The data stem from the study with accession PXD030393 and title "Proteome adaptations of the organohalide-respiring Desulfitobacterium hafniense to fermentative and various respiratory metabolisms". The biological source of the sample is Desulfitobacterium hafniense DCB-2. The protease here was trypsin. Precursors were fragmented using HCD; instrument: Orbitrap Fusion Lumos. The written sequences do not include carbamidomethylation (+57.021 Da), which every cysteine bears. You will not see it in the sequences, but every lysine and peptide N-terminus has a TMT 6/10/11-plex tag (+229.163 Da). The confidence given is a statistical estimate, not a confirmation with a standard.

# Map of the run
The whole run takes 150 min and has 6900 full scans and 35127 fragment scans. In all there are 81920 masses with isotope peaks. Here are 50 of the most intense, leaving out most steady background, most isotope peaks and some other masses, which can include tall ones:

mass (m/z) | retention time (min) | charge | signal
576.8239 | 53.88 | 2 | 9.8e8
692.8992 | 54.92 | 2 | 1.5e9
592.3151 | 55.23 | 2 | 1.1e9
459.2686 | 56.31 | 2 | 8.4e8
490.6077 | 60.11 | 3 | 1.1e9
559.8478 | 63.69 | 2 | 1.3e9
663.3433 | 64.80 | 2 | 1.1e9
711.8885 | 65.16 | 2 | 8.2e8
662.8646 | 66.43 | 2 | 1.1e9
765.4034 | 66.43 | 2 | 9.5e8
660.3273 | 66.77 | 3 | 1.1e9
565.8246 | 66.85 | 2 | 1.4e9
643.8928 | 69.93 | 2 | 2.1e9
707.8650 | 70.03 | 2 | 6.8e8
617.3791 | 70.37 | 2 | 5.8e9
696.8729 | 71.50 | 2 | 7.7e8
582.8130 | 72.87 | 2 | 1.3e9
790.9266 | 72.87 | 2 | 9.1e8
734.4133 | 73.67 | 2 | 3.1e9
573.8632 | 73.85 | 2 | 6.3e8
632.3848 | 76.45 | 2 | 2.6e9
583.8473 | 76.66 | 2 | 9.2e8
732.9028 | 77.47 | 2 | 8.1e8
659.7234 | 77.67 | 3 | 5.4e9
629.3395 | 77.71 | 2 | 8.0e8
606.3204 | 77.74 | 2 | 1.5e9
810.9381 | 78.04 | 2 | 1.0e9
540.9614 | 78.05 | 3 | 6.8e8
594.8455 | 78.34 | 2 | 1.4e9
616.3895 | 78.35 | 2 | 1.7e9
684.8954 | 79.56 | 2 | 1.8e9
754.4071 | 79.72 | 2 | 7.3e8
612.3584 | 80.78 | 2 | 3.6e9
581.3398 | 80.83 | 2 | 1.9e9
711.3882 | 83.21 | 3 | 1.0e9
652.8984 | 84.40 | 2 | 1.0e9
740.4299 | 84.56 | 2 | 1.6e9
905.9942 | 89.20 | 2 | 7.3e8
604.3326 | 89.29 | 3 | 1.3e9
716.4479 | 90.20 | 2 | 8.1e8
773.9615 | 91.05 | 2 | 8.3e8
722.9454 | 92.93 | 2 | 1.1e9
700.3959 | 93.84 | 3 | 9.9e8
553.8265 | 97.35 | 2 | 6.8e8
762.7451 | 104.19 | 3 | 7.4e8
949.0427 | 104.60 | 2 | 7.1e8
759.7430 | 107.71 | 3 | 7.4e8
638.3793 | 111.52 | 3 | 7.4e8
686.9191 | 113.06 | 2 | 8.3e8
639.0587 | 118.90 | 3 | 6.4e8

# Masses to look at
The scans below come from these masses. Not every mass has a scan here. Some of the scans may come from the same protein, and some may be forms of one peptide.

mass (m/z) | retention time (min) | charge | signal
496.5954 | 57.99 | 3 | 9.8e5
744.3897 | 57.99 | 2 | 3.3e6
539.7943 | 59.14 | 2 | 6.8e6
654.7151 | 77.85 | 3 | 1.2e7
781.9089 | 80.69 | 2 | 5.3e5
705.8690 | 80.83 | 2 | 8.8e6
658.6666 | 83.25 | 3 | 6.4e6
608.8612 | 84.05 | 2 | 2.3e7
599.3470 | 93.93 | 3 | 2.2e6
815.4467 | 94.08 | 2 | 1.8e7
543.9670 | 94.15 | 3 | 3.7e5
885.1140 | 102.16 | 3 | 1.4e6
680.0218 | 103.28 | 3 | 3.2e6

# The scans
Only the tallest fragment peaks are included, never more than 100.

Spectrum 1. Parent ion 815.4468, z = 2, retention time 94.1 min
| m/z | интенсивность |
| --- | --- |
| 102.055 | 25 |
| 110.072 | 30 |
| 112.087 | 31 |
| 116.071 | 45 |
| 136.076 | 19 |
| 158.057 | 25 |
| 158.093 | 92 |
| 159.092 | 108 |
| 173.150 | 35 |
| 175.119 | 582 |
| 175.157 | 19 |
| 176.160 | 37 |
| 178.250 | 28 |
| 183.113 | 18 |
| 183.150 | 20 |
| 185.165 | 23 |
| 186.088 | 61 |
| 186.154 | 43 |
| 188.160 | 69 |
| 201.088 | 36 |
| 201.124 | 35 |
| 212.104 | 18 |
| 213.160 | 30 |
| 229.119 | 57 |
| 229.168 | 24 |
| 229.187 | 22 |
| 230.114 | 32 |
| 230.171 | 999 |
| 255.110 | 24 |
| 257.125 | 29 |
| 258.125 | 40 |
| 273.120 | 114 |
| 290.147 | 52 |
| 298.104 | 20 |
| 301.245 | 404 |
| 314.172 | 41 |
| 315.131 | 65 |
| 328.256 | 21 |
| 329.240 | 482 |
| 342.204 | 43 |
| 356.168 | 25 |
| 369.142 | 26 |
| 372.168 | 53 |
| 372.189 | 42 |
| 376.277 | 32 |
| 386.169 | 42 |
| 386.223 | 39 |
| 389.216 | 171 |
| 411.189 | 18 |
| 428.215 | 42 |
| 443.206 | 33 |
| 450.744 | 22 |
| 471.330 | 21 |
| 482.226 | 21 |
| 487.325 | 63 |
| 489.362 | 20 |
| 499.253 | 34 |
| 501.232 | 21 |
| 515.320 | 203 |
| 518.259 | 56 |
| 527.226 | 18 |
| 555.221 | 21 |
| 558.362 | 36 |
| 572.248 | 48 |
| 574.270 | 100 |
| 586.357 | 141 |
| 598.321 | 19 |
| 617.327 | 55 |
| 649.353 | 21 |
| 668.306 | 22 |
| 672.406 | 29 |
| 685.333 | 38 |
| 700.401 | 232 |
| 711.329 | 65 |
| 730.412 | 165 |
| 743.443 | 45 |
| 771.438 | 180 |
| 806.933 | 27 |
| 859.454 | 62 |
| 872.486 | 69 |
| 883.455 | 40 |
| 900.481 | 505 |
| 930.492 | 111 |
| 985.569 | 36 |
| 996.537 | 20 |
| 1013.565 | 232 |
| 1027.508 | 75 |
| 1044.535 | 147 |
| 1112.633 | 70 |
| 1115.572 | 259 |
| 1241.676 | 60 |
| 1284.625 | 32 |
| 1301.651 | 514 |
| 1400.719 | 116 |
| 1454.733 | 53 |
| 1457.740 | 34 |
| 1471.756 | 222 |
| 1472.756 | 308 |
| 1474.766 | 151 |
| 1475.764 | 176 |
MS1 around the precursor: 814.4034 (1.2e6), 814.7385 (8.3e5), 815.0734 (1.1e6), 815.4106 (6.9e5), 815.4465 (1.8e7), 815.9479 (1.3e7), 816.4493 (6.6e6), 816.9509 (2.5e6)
Peptide call: VWANAELVEVDR, probability 0.99
Protein: Thioesterase superfamily protein (Dhaf_3066, B8G028)
Assigned peaks:
230.171	tag ion
175.119	y1
1301.651	y11
900.481	b6
329.240	b1
301.245	a1
1115.572	y10
1013.565	b7
700.401	b4
515.320	b2
771.438	b5
389.216	y3
730.412	y6
1044.535	y9
586.357	b3
273.120	y2-17
930.492	y8
159.092	immonium W
158.093	y1-17
1027.508	y9-17
1112.633	b8
872.486	a6
315.131	int. NAE
487.325	a2
859.454	y7
186.088	int. AN
1241.676	b9
229.119	int. VE
518.259	y4
617.327	y5
372.168	int. WAN
290.147	y2
743.443	a5
342.204	int. ELV
372.189	y3-17
386.169	int. ANAE
428.215	int. NAEL
314.172	int. AEL
258.125	int. WA
883.455	b6-17
201.088	int. AE
558.362	a3
985.569	a7
201.124	int. VE-28
443.206	int. WANA
1284.625	y11-17
112.087	immonium R-17
213.160	int. LV
672.406	a4
257.125	int. ANA
806.933	p-17(2+)
102.055	immonium E
185.165	int. LV-28
501.232	y4-17
996.537	b7-17

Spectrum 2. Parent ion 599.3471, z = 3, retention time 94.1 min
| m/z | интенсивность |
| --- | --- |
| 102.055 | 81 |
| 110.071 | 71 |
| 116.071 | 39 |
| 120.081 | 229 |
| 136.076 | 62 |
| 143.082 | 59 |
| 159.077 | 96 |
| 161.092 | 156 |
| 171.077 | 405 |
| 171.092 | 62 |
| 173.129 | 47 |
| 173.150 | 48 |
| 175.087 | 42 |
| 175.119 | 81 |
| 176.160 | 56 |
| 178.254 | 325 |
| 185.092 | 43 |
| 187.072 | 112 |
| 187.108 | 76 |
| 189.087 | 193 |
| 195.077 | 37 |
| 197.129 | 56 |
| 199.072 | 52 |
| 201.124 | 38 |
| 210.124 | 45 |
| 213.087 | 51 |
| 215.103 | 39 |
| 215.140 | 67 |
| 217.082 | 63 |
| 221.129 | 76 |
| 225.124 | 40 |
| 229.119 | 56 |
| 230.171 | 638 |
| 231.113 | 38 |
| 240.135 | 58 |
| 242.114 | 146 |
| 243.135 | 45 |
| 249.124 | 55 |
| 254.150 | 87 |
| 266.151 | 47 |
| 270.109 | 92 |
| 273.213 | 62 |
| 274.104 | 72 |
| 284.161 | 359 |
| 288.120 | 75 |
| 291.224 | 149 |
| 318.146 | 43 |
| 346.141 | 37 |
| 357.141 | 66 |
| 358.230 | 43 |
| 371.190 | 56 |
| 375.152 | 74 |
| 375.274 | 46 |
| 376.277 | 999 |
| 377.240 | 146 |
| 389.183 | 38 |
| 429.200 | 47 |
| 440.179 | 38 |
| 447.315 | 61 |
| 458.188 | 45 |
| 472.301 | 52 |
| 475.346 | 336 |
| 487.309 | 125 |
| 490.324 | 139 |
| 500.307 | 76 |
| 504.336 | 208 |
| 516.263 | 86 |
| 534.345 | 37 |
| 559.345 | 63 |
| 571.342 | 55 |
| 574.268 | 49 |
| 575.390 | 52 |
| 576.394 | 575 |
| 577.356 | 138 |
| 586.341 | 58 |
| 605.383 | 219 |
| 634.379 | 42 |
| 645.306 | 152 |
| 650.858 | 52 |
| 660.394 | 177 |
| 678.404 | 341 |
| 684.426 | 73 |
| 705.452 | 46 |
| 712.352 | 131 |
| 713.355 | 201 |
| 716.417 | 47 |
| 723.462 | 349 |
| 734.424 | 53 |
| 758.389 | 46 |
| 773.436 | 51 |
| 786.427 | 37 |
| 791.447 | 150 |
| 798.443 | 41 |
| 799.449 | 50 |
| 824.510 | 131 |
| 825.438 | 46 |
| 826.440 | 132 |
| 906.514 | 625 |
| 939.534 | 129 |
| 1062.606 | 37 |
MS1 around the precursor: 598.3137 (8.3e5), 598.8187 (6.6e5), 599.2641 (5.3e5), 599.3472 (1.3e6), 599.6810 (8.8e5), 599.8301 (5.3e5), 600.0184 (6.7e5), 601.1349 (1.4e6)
Peptide call: FISTIDVGETQK, probability 0.99
Protein: Septicolysin (Dhaf_3591, B8FQS1)
Assigned peaks:
376.277	y1
230.171	tag ion
906.514	b6
678.404	b4
120.081	immonium F
605.383	y3
504.336	y2
660.394	b4-18
791.447	y5
377.240	b1
490.324	b2
577.356	b3
487.309	y2-17
270.109	int. GET-18
102.055	immonium E
288.120	int. GET
559.345	b3-18
734.424	y4
773.436	y5-18
716.417	y4-18
1062.606	b8

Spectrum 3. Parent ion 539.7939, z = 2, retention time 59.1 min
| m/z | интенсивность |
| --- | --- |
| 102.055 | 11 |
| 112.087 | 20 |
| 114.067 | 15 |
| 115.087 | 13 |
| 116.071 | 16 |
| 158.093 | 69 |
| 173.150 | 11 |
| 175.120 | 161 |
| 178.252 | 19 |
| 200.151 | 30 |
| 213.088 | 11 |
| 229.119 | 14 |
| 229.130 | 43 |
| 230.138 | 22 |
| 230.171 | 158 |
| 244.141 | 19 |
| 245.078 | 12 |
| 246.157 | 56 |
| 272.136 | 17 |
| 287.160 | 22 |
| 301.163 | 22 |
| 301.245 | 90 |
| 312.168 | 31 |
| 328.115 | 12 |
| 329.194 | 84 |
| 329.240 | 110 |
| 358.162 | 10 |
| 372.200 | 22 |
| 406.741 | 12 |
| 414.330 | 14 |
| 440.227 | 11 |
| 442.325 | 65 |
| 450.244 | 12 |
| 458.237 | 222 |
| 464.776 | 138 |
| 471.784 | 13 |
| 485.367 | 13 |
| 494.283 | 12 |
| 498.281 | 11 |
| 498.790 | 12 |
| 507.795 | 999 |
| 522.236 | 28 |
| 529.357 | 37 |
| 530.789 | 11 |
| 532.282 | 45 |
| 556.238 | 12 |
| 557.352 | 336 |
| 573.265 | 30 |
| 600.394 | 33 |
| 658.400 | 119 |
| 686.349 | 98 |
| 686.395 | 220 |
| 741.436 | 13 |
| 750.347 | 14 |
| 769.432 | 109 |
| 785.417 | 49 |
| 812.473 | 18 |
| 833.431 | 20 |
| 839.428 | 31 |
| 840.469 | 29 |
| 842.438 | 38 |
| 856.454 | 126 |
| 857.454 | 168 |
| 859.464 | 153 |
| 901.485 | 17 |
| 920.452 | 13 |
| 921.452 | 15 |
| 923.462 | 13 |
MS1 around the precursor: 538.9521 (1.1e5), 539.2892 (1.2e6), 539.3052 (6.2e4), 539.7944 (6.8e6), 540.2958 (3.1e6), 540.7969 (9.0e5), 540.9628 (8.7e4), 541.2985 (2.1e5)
Peptide call: VLDEM[Oxidation]AR, probability 0.99
Protein: Twitching motility protein (Dhaf_3527, B8FQ84)
Assigned peaks:
507.795	p-64(2+)
557.352	b3
458.237	y4-64
686.395	b4
175.120	y1
230.171	tag ion
658.400	a4
329.240	b1
769.432	b5-64
686.349	y6-64
301.245	a1
329.194	y3-64
158.093	y1-17
442.325	b2
246.157	y2
229.130	y2-17
529.357	a3
573.265	y5-64
840.469	b6-64
522.236	y4
112.087	immonium R-17
833.431	b5
414.330	a2
750.347	y6
102.055	immonium E
530.789	p-18(2+)
358.162	int. LDE

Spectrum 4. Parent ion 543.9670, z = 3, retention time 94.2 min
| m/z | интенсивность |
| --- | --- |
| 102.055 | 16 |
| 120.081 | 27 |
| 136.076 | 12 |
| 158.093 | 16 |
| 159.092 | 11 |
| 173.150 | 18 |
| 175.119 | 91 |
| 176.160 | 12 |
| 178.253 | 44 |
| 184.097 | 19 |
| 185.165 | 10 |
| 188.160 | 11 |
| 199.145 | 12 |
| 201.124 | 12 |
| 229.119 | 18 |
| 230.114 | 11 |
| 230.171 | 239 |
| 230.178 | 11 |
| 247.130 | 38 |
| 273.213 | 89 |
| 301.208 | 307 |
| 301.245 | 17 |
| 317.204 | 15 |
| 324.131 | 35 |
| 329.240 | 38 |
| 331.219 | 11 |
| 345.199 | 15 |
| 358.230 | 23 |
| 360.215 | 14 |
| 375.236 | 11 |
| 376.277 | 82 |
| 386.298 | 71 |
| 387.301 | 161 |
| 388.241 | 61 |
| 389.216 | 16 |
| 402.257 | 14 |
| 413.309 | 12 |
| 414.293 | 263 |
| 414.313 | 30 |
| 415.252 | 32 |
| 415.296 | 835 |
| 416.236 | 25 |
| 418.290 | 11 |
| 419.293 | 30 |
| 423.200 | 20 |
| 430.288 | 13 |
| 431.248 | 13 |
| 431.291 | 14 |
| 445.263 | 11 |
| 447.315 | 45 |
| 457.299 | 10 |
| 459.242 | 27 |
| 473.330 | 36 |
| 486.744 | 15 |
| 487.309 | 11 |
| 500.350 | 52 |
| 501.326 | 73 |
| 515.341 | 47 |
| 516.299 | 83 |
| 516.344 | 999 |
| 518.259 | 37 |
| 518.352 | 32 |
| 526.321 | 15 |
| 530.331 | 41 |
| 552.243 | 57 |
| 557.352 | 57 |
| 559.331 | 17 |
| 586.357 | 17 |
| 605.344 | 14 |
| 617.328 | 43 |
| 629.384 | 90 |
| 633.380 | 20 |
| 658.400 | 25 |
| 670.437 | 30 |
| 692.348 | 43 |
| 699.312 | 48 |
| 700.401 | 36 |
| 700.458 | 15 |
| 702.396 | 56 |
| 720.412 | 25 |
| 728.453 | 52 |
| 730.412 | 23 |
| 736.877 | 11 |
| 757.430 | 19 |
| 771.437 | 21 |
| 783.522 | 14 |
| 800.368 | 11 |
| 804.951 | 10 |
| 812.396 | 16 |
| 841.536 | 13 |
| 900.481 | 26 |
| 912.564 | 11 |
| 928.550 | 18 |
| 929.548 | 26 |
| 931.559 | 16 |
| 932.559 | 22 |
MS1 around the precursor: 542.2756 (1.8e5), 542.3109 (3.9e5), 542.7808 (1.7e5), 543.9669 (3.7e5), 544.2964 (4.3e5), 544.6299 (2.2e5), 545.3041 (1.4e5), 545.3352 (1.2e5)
The same neutral mass as scan 1, at another charge and at about the same time. Recurring here: that scan's b4, b5, b6, y1, y3, y4, y5 and y6.
Peptide call: VWANAELVEVDR, probability 0.90
Protein: Thioesterase superfamily protein (Dhaf_3066, B8G028)
Assigned peaks:
230.171	tag ion
175.119	y1
617.328	y5
329.240	b1
518.259	y4
700.401	b4
900.481	b6
730.412	y6
771.437	b5
301.245	a1
586.357	b3
102.055	immonium E
389.216	y3
158.093	y1-17
159.092	immonium W
Probably co-isolated: VIDILER (2+), giving y4 530.331, b3 557.352, b4 670.437, b5 783.522, b6 912.564

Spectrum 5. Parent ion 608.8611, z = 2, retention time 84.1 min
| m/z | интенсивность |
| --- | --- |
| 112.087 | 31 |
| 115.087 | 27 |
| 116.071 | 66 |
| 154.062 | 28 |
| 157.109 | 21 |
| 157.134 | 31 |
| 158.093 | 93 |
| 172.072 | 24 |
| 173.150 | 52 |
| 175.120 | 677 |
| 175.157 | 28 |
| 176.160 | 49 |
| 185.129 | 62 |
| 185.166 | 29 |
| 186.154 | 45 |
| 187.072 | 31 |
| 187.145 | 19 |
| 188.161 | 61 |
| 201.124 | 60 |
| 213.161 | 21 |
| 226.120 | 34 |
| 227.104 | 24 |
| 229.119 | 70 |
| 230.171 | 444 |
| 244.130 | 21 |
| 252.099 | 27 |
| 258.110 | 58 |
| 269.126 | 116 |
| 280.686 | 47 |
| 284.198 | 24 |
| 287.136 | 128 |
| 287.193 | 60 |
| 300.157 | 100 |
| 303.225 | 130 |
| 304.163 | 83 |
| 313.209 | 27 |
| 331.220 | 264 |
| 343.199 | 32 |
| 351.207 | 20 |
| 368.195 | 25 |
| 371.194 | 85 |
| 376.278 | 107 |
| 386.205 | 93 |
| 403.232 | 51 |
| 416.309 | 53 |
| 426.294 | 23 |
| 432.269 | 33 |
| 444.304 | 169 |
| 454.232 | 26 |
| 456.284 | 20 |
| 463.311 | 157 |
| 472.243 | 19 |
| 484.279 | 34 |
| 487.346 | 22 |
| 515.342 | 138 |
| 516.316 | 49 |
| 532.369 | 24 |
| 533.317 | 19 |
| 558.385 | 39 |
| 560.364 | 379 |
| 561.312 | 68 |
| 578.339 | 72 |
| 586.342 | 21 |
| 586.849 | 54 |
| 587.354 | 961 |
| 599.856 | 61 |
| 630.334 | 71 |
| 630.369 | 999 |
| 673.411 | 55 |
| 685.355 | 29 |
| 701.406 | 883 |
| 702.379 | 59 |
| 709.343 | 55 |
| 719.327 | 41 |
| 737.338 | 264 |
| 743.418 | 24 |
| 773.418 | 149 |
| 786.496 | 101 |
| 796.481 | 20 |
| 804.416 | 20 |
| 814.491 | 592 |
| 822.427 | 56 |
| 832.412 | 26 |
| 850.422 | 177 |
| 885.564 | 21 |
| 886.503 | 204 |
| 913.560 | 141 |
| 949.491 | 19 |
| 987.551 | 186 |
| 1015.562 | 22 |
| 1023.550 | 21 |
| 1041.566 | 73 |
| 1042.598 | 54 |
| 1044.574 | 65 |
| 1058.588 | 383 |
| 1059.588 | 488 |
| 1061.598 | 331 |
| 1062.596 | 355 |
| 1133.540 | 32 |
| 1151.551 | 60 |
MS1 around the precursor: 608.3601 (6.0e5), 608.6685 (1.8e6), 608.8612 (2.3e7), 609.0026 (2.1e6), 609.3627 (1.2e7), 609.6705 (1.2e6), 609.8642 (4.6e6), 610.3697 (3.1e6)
Peptide call: TLADALVER, probability 0.99
Protein: Septicolysin (Dhaf_3591, B8FQS1)
Assigned peaks:
630.369	b4
587.354	y5
701.406	b5
175.120	y1
814.491	b6
230.171	tag ion
331.220	b1
886.503	y8
444.304	b2
773.418	y7
913.560	b7
515.342	b3
303.225	a1
287.136	y2-17
786.496	a6
300.157	int. LAD
158.093	y1-17
386.205	y3-17
371.194	int. LADA
304.163	y2
229.119	int. VE
185.129	int. LA
599.856	p-18(2+)
201.124	int. VE-28
702.379	y6
258.110	int. ADA
673.411	a5
1042.598	b8
416.309	a2
403.232	y3
516.316	y4
157.134	int. LA-28
187.072	int. AD
112.087	immonium R-17
185.166	int. LV-28
685.355	y6-17
284.198	int. ALV
426.294	b2-18
487.346	a3
157.109	y1-18
885.564	a7
213.161	int. LV
796.481	b6-18

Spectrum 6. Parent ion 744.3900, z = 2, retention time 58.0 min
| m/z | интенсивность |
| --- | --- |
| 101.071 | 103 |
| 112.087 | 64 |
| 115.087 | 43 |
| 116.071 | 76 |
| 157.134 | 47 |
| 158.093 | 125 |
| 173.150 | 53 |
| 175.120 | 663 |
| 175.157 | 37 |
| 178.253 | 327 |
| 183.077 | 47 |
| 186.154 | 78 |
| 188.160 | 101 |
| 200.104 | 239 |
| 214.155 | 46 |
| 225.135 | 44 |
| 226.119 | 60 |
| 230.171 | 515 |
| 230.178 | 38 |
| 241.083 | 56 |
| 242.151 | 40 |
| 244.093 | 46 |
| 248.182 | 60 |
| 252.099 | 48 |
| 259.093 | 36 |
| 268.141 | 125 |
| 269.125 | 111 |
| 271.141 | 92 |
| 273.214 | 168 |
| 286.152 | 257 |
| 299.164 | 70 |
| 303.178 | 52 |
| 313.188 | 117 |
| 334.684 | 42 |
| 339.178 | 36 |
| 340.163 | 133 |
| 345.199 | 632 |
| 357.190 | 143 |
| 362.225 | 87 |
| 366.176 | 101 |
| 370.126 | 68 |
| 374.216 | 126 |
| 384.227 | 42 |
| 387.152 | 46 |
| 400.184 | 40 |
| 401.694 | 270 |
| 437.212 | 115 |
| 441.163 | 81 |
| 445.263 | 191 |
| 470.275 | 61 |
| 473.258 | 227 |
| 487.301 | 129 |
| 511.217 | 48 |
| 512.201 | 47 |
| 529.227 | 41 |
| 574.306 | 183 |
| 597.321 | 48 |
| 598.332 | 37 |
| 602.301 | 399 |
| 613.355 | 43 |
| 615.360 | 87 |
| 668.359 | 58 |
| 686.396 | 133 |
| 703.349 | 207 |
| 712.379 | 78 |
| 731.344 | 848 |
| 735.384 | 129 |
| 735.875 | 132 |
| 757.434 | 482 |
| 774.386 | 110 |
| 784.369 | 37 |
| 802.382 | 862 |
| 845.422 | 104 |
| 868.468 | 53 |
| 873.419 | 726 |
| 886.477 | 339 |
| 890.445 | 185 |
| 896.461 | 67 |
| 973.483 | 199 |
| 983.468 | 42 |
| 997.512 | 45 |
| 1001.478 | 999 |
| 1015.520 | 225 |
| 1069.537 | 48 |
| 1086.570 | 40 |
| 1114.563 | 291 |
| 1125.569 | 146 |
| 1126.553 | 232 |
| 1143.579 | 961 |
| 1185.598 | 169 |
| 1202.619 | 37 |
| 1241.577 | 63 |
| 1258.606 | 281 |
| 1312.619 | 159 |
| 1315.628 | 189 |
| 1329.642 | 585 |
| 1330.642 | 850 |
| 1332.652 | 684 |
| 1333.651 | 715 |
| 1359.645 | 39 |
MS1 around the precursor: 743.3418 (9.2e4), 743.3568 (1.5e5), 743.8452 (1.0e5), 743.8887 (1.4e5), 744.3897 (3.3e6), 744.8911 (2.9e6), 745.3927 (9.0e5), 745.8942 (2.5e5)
Peptide call: DQEEAAQLAQR, probability 0.99
Protein: DUF3893 domain-containing protein (Dhaf_0647, B8FVS6)
Assigned peaks:
1001.478	b7
1143.579	y10
802.382	b5
731.344	b4
873.419	b6
175.120	y1
345.199	b1
230.171	tag ion
757.434	y7
602.301	b3
886.477	y8
1114.563	b8
286.152	y2-17
200.104	int. AQ
1126.553	y10-17
473.258	b2
1015.520	y9
703.349	a4
973.483	a7
445.263	a2
574.306	a3
1185.598	b9
1125.569	y10-18
357.190	y3-17
686.396	y6
735.875	p-17(2+)
735.384	p-18(2+)
487.301	y4
374.216	y3
158.093	y1-17
313.188	int. AQL
774.386	a5
845.422	a6
101.071	immonium Q
271.141	int. AAQ
615.360	y5
112.087	immonium R-17
470.275	y4-17
241.083	int. EE-18
868.468	y8-18
303.178	y2
214.155	int. QL-28
387.152	int. QEE
997.512	y9-18
983.468	b7-18
384.227	int. AAQL
242.151	int. QL
1086.570	a8
400.184	int. EAAQ
598.332	y5-17
784.369	b5-18
259.093	int. EE

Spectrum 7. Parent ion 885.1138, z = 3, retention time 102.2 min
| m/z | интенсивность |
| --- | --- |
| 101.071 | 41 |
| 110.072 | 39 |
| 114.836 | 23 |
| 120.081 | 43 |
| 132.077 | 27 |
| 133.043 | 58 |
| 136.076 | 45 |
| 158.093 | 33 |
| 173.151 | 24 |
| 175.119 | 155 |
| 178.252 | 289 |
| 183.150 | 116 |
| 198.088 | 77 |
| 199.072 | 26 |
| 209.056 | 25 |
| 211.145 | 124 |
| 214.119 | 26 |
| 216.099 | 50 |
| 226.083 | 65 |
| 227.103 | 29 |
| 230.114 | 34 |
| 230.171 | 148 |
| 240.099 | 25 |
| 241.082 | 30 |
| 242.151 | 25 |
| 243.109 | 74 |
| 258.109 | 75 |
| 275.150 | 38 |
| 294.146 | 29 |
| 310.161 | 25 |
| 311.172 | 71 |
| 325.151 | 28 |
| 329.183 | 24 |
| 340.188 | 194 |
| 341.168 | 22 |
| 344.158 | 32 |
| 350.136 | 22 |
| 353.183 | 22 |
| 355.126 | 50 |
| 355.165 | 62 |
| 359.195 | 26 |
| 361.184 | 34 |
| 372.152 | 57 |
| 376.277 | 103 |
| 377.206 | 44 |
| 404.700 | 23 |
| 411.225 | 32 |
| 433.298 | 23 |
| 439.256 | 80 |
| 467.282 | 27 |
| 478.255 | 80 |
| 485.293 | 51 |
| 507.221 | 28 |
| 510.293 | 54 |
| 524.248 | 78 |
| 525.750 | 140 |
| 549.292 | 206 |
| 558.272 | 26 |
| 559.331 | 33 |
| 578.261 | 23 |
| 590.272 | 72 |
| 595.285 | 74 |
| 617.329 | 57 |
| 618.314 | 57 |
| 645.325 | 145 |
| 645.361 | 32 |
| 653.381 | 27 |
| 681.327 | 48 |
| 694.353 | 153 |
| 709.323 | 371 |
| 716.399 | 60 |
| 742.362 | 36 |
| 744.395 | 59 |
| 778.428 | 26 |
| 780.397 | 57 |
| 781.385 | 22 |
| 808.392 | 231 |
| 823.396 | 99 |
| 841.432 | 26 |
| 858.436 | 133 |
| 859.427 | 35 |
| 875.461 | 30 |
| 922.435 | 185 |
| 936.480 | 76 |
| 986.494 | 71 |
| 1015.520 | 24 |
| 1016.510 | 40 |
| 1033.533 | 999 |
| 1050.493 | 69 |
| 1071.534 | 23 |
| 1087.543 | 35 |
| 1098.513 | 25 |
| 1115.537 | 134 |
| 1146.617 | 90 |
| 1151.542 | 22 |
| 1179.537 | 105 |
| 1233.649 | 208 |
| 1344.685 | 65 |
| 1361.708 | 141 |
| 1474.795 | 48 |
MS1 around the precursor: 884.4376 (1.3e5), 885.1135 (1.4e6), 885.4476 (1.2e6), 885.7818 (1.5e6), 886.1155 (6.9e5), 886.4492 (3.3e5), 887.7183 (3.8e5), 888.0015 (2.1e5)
Peptide call: M[Oxidation]TACVNQEIQSLPLEVAYGER, probability 0.99
Protein: ATP-dependent 6-phosphofructokinase (pfkA, B8FYU5)
Assigned peaks:
1033.533	y9
709.323	b4
808.392	b5
1233.649	y11
549.292	b3
340.188	int. PLE
922.435	b6
175.119	y1
694.353	y6
230.171	tag ion
645.325	b4-64
1361.708	y12
1115.537	b8-64
858.436	b6-64
211.145	int. LP
183.150	int. LP-28
1179.537	b8
823.396	y7
1146.617	y10
439.256	int. PLEV
478.255	b2
524.248	y4
198.088	int. QS-18
936.480	y8
258.109	int. QE
243.109	int. NQ
595.285	y5
986.494	b7-64
311.172	int. IQS-18
1050.493	b7
1344.685	y12-17
744.395	b5-64
133.043	immonium C(cam)
372.152	int. NQE
780.397	a5
617.329	y11(2+)
510.293	int. PLEVA
485.293	b3-64
216.099	int. QS
681.327	a4
1474.795	y13
136.076	immonium Y
377.206	b1
101.071	immonium Q
1016.510	y9-17
230.114	int. QE-28
361.184	y3
158.093	y1-17
344.158	y3-17
507.221	y4-17
214.119	int. VN
240.099	int. QE-18
242.151	int. IQ
329.183	int. IQS
1015.520	y9-18
578.261	y5-17
1151.542	a8
350.136	int. YGE

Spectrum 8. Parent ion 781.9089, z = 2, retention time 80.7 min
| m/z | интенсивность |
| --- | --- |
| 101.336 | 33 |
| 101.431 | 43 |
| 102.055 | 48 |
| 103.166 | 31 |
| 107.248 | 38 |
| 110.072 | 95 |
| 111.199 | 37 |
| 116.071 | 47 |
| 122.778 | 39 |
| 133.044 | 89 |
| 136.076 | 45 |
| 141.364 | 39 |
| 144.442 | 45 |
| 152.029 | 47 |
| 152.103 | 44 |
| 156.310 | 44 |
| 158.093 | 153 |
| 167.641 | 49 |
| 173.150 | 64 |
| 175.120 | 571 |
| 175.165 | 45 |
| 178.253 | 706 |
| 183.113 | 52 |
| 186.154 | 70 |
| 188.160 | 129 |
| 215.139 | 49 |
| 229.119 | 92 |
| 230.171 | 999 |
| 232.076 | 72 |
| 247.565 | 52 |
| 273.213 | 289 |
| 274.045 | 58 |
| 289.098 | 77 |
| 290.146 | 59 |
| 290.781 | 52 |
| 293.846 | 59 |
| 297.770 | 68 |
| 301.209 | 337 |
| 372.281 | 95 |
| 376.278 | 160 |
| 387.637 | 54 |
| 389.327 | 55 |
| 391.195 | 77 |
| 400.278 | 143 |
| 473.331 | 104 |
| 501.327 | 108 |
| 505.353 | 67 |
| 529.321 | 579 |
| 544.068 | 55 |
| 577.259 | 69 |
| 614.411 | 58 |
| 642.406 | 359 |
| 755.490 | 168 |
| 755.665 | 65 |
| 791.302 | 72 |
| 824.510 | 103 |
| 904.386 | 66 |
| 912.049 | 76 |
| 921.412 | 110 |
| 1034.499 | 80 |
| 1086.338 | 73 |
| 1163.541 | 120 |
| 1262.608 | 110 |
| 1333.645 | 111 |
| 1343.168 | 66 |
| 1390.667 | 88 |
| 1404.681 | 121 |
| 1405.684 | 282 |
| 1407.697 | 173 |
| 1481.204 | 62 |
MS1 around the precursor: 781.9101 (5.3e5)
Peptide call: AVEILCAGETDR, probability 0.99
Protein: ATP-dependent 6-phosphofructokinase (pfkA, B8FYU5)
Assigned peaks:
230.171	tag ion
529.321	b3
175.120	y1
642.406	b4
301.209	b1
273.213	a1
755.490	b5
158.093	y1-17
400.278	b2
1163.541	y10
1262.608	y11
921.412	y8
501.327	a3
372.281	a2
229.119	int. VE
133.044	immonium C(cam)
1034.499	y9
289.098	int. CAG
391.195	y3
232.076	int. CA
791.302	y7-17
577.259	y5
904.386	y8-17
290.146	y2
614.411	a4
102.055	immonium E

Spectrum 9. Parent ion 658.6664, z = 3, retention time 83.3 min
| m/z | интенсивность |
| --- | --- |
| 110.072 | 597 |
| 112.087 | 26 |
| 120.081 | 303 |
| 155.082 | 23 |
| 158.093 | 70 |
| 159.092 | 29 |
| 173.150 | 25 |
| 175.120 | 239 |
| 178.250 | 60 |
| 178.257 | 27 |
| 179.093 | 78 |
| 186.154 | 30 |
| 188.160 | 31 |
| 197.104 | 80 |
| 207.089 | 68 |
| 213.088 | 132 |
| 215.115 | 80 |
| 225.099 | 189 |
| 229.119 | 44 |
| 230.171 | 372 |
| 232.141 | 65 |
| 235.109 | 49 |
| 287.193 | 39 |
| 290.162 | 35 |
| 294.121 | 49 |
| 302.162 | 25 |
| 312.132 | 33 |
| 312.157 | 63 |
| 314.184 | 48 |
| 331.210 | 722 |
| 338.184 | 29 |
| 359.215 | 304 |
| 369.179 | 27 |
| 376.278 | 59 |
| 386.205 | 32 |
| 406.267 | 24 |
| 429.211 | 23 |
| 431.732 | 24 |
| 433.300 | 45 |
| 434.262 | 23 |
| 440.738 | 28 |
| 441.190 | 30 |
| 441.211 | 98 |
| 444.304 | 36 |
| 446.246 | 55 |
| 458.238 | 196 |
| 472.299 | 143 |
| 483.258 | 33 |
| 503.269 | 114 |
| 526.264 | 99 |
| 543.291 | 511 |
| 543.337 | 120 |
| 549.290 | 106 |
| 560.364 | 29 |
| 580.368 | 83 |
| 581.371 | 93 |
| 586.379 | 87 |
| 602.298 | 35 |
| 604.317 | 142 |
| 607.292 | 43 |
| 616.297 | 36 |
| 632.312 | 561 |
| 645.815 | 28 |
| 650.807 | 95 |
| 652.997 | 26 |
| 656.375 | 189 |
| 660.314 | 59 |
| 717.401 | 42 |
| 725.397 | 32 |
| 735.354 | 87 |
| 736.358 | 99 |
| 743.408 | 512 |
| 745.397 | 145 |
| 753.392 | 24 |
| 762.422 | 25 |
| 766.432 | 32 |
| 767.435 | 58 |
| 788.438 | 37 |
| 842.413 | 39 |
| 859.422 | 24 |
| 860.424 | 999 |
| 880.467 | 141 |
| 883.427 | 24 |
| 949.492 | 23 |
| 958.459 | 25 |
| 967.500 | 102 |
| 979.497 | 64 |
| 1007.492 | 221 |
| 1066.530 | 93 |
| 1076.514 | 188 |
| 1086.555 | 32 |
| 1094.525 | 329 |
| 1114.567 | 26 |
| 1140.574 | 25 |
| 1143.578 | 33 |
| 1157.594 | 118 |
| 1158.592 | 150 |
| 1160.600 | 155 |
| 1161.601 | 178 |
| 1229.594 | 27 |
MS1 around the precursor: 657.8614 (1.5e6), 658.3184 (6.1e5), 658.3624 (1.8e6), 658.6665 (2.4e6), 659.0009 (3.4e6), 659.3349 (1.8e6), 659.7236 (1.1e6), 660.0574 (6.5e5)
Peptide call: ESGEIDFSHSIPDVGR, probability 0.99
Protein: Twitching motility protein (Dhaf_3527, B8FQ84)
Assigned peaks:
860.424	b6
331.210	y3
110.072	immonium H
632.312	b4
743.408	y7
543.291	y5
230.171	tag ion
1094.525	b8
359.215	b1
120.081	immonium F
175.120	y1
1007.492	b7
656.375	y6
225.099	int. SH
1076.514	b8-18
745.397	b5
604.317	a4
880.467	y8
213.088	int. PD
503.269	b3
967.500	y9
526.264	y5-17
650.807	b10-18(2+)
1066.530	a8
197.104	int. SH-28
215.115	y2-17
158.093	y1-17
207.089	int. SH-18
232.141	y2
979.497	a7
312.157	int. PDV
446.246	b2
294.121	int. SHS-18
235.109	int. FS
314.184	y3-17
229.119	int. ID
607.292	b9-18(2+)
717.401	a5
842.413	b6-18
616.297	b9(2+)
312.132	int. SHS
725.397	y7-18
338.184	int. HSI
440.738	y8(2+)
369.179	int. PDVG
1229.594	y11
652.997	p-17(3+)
112.087	immonium R-17
1114.567	y10
431.732	y8-18(2+)
949.492	y9-18
429.211	y4-17
Probably co-isolated: GFDADFGK (2+), giving y1 376.278, y2 433.300, b2 434.262, b3 549.290, y3 580.368, b5 735.354, y5 766.432

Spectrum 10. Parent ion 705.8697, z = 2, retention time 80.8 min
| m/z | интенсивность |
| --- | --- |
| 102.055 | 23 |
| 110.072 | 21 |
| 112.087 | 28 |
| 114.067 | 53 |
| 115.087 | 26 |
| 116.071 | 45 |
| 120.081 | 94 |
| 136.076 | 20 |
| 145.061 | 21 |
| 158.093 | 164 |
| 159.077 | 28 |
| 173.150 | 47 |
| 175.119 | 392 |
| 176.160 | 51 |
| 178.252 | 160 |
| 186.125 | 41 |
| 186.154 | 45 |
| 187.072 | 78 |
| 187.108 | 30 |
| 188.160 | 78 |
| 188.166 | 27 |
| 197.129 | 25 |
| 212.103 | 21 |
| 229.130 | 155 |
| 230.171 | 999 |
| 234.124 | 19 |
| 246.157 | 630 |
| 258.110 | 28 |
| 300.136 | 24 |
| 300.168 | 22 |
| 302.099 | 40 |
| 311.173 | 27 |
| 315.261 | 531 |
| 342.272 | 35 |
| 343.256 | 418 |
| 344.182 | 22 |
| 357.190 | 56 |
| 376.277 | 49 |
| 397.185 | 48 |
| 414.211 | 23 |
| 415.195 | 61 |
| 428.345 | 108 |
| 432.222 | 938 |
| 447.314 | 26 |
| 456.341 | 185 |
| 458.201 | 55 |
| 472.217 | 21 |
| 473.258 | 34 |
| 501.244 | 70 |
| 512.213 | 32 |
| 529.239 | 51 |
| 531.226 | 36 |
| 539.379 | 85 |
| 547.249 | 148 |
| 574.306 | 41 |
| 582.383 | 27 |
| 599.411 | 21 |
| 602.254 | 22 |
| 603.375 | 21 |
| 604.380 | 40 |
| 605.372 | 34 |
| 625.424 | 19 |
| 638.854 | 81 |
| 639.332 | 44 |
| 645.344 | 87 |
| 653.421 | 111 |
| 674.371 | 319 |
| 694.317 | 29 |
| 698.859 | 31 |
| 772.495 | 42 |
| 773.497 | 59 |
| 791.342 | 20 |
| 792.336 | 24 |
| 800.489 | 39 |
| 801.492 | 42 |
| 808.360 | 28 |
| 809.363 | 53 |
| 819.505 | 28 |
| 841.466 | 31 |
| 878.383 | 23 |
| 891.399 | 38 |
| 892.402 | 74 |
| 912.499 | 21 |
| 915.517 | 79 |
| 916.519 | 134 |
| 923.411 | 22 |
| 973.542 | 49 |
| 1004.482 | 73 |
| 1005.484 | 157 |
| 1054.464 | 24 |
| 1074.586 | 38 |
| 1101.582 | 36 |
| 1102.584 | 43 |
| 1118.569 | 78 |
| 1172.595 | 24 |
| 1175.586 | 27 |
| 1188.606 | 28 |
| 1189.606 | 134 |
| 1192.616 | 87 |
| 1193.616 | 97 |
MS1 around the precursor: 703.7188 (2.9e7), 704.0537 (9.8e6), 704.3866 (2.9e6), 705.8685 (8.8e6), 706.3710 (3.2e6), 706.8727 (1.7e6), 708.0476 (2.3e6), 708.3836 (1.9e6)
Peptide call: unidentified

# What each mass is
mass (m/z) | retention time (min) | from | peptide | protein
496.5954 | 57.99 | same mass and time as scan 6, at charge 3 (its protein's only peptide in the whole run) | DQEEAAQLAQR | DUF3893 domain-containing protein (B8FVS6) (rests on one peptide)
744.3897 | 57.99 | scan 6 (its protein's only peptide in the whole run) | DQEEAAQLAQR | DUF3893 domain-containing protein (B8FVS6) (rests on one peptide)
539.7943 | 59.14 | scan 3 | VLDEM[Oxidation]AR | Twitching motility protein (B8FQ84)
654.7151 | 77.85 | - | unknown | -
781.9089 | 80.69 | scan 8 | AVEILCAGETDR | pfkA
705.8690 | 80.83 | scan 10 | unknown | -
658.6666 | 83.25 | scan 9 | ESGEIDFSHSIPDVGR | Twitching motility protein (B8FQ84)
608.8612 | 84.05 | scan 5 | TLADALVER | Septicolysin (B8FQS1)
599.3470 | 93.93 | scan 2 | FISTIDVGETQK | Septicolysin (B8FQS1)
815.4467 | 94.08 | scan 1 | VWANAELVEVDR | Thioesterase superfamily protein (B8G028)
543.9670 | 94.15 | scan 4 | VWANAELVEVDR | Thioesterase superfamily protein (B8G028)
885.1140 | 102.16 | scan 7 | M[Oxidation]TACVNQEIQSLPLEVAYGER | pfkA
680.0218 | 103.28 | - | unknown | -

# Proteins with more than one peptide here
- Scans 2 and 5: 2 peptides of Septicolysin (Dhaf_3591, B8FQS1). These scans cover residues 75-83 and 114-125 of its 152 residues.
- Scans 3 and 9: 2 peptides of Twitching motility protein (Dhaf_3527, B8FQ84). These scans cover residues 46-52 and 65-80 of its 344 residues.
- Scans 7 and 8: 2 peptides of ATP-dependent 6-phosphofructokinase (pfkA, B8FYU5). These scans cover residues 275-307 of its 323 residues.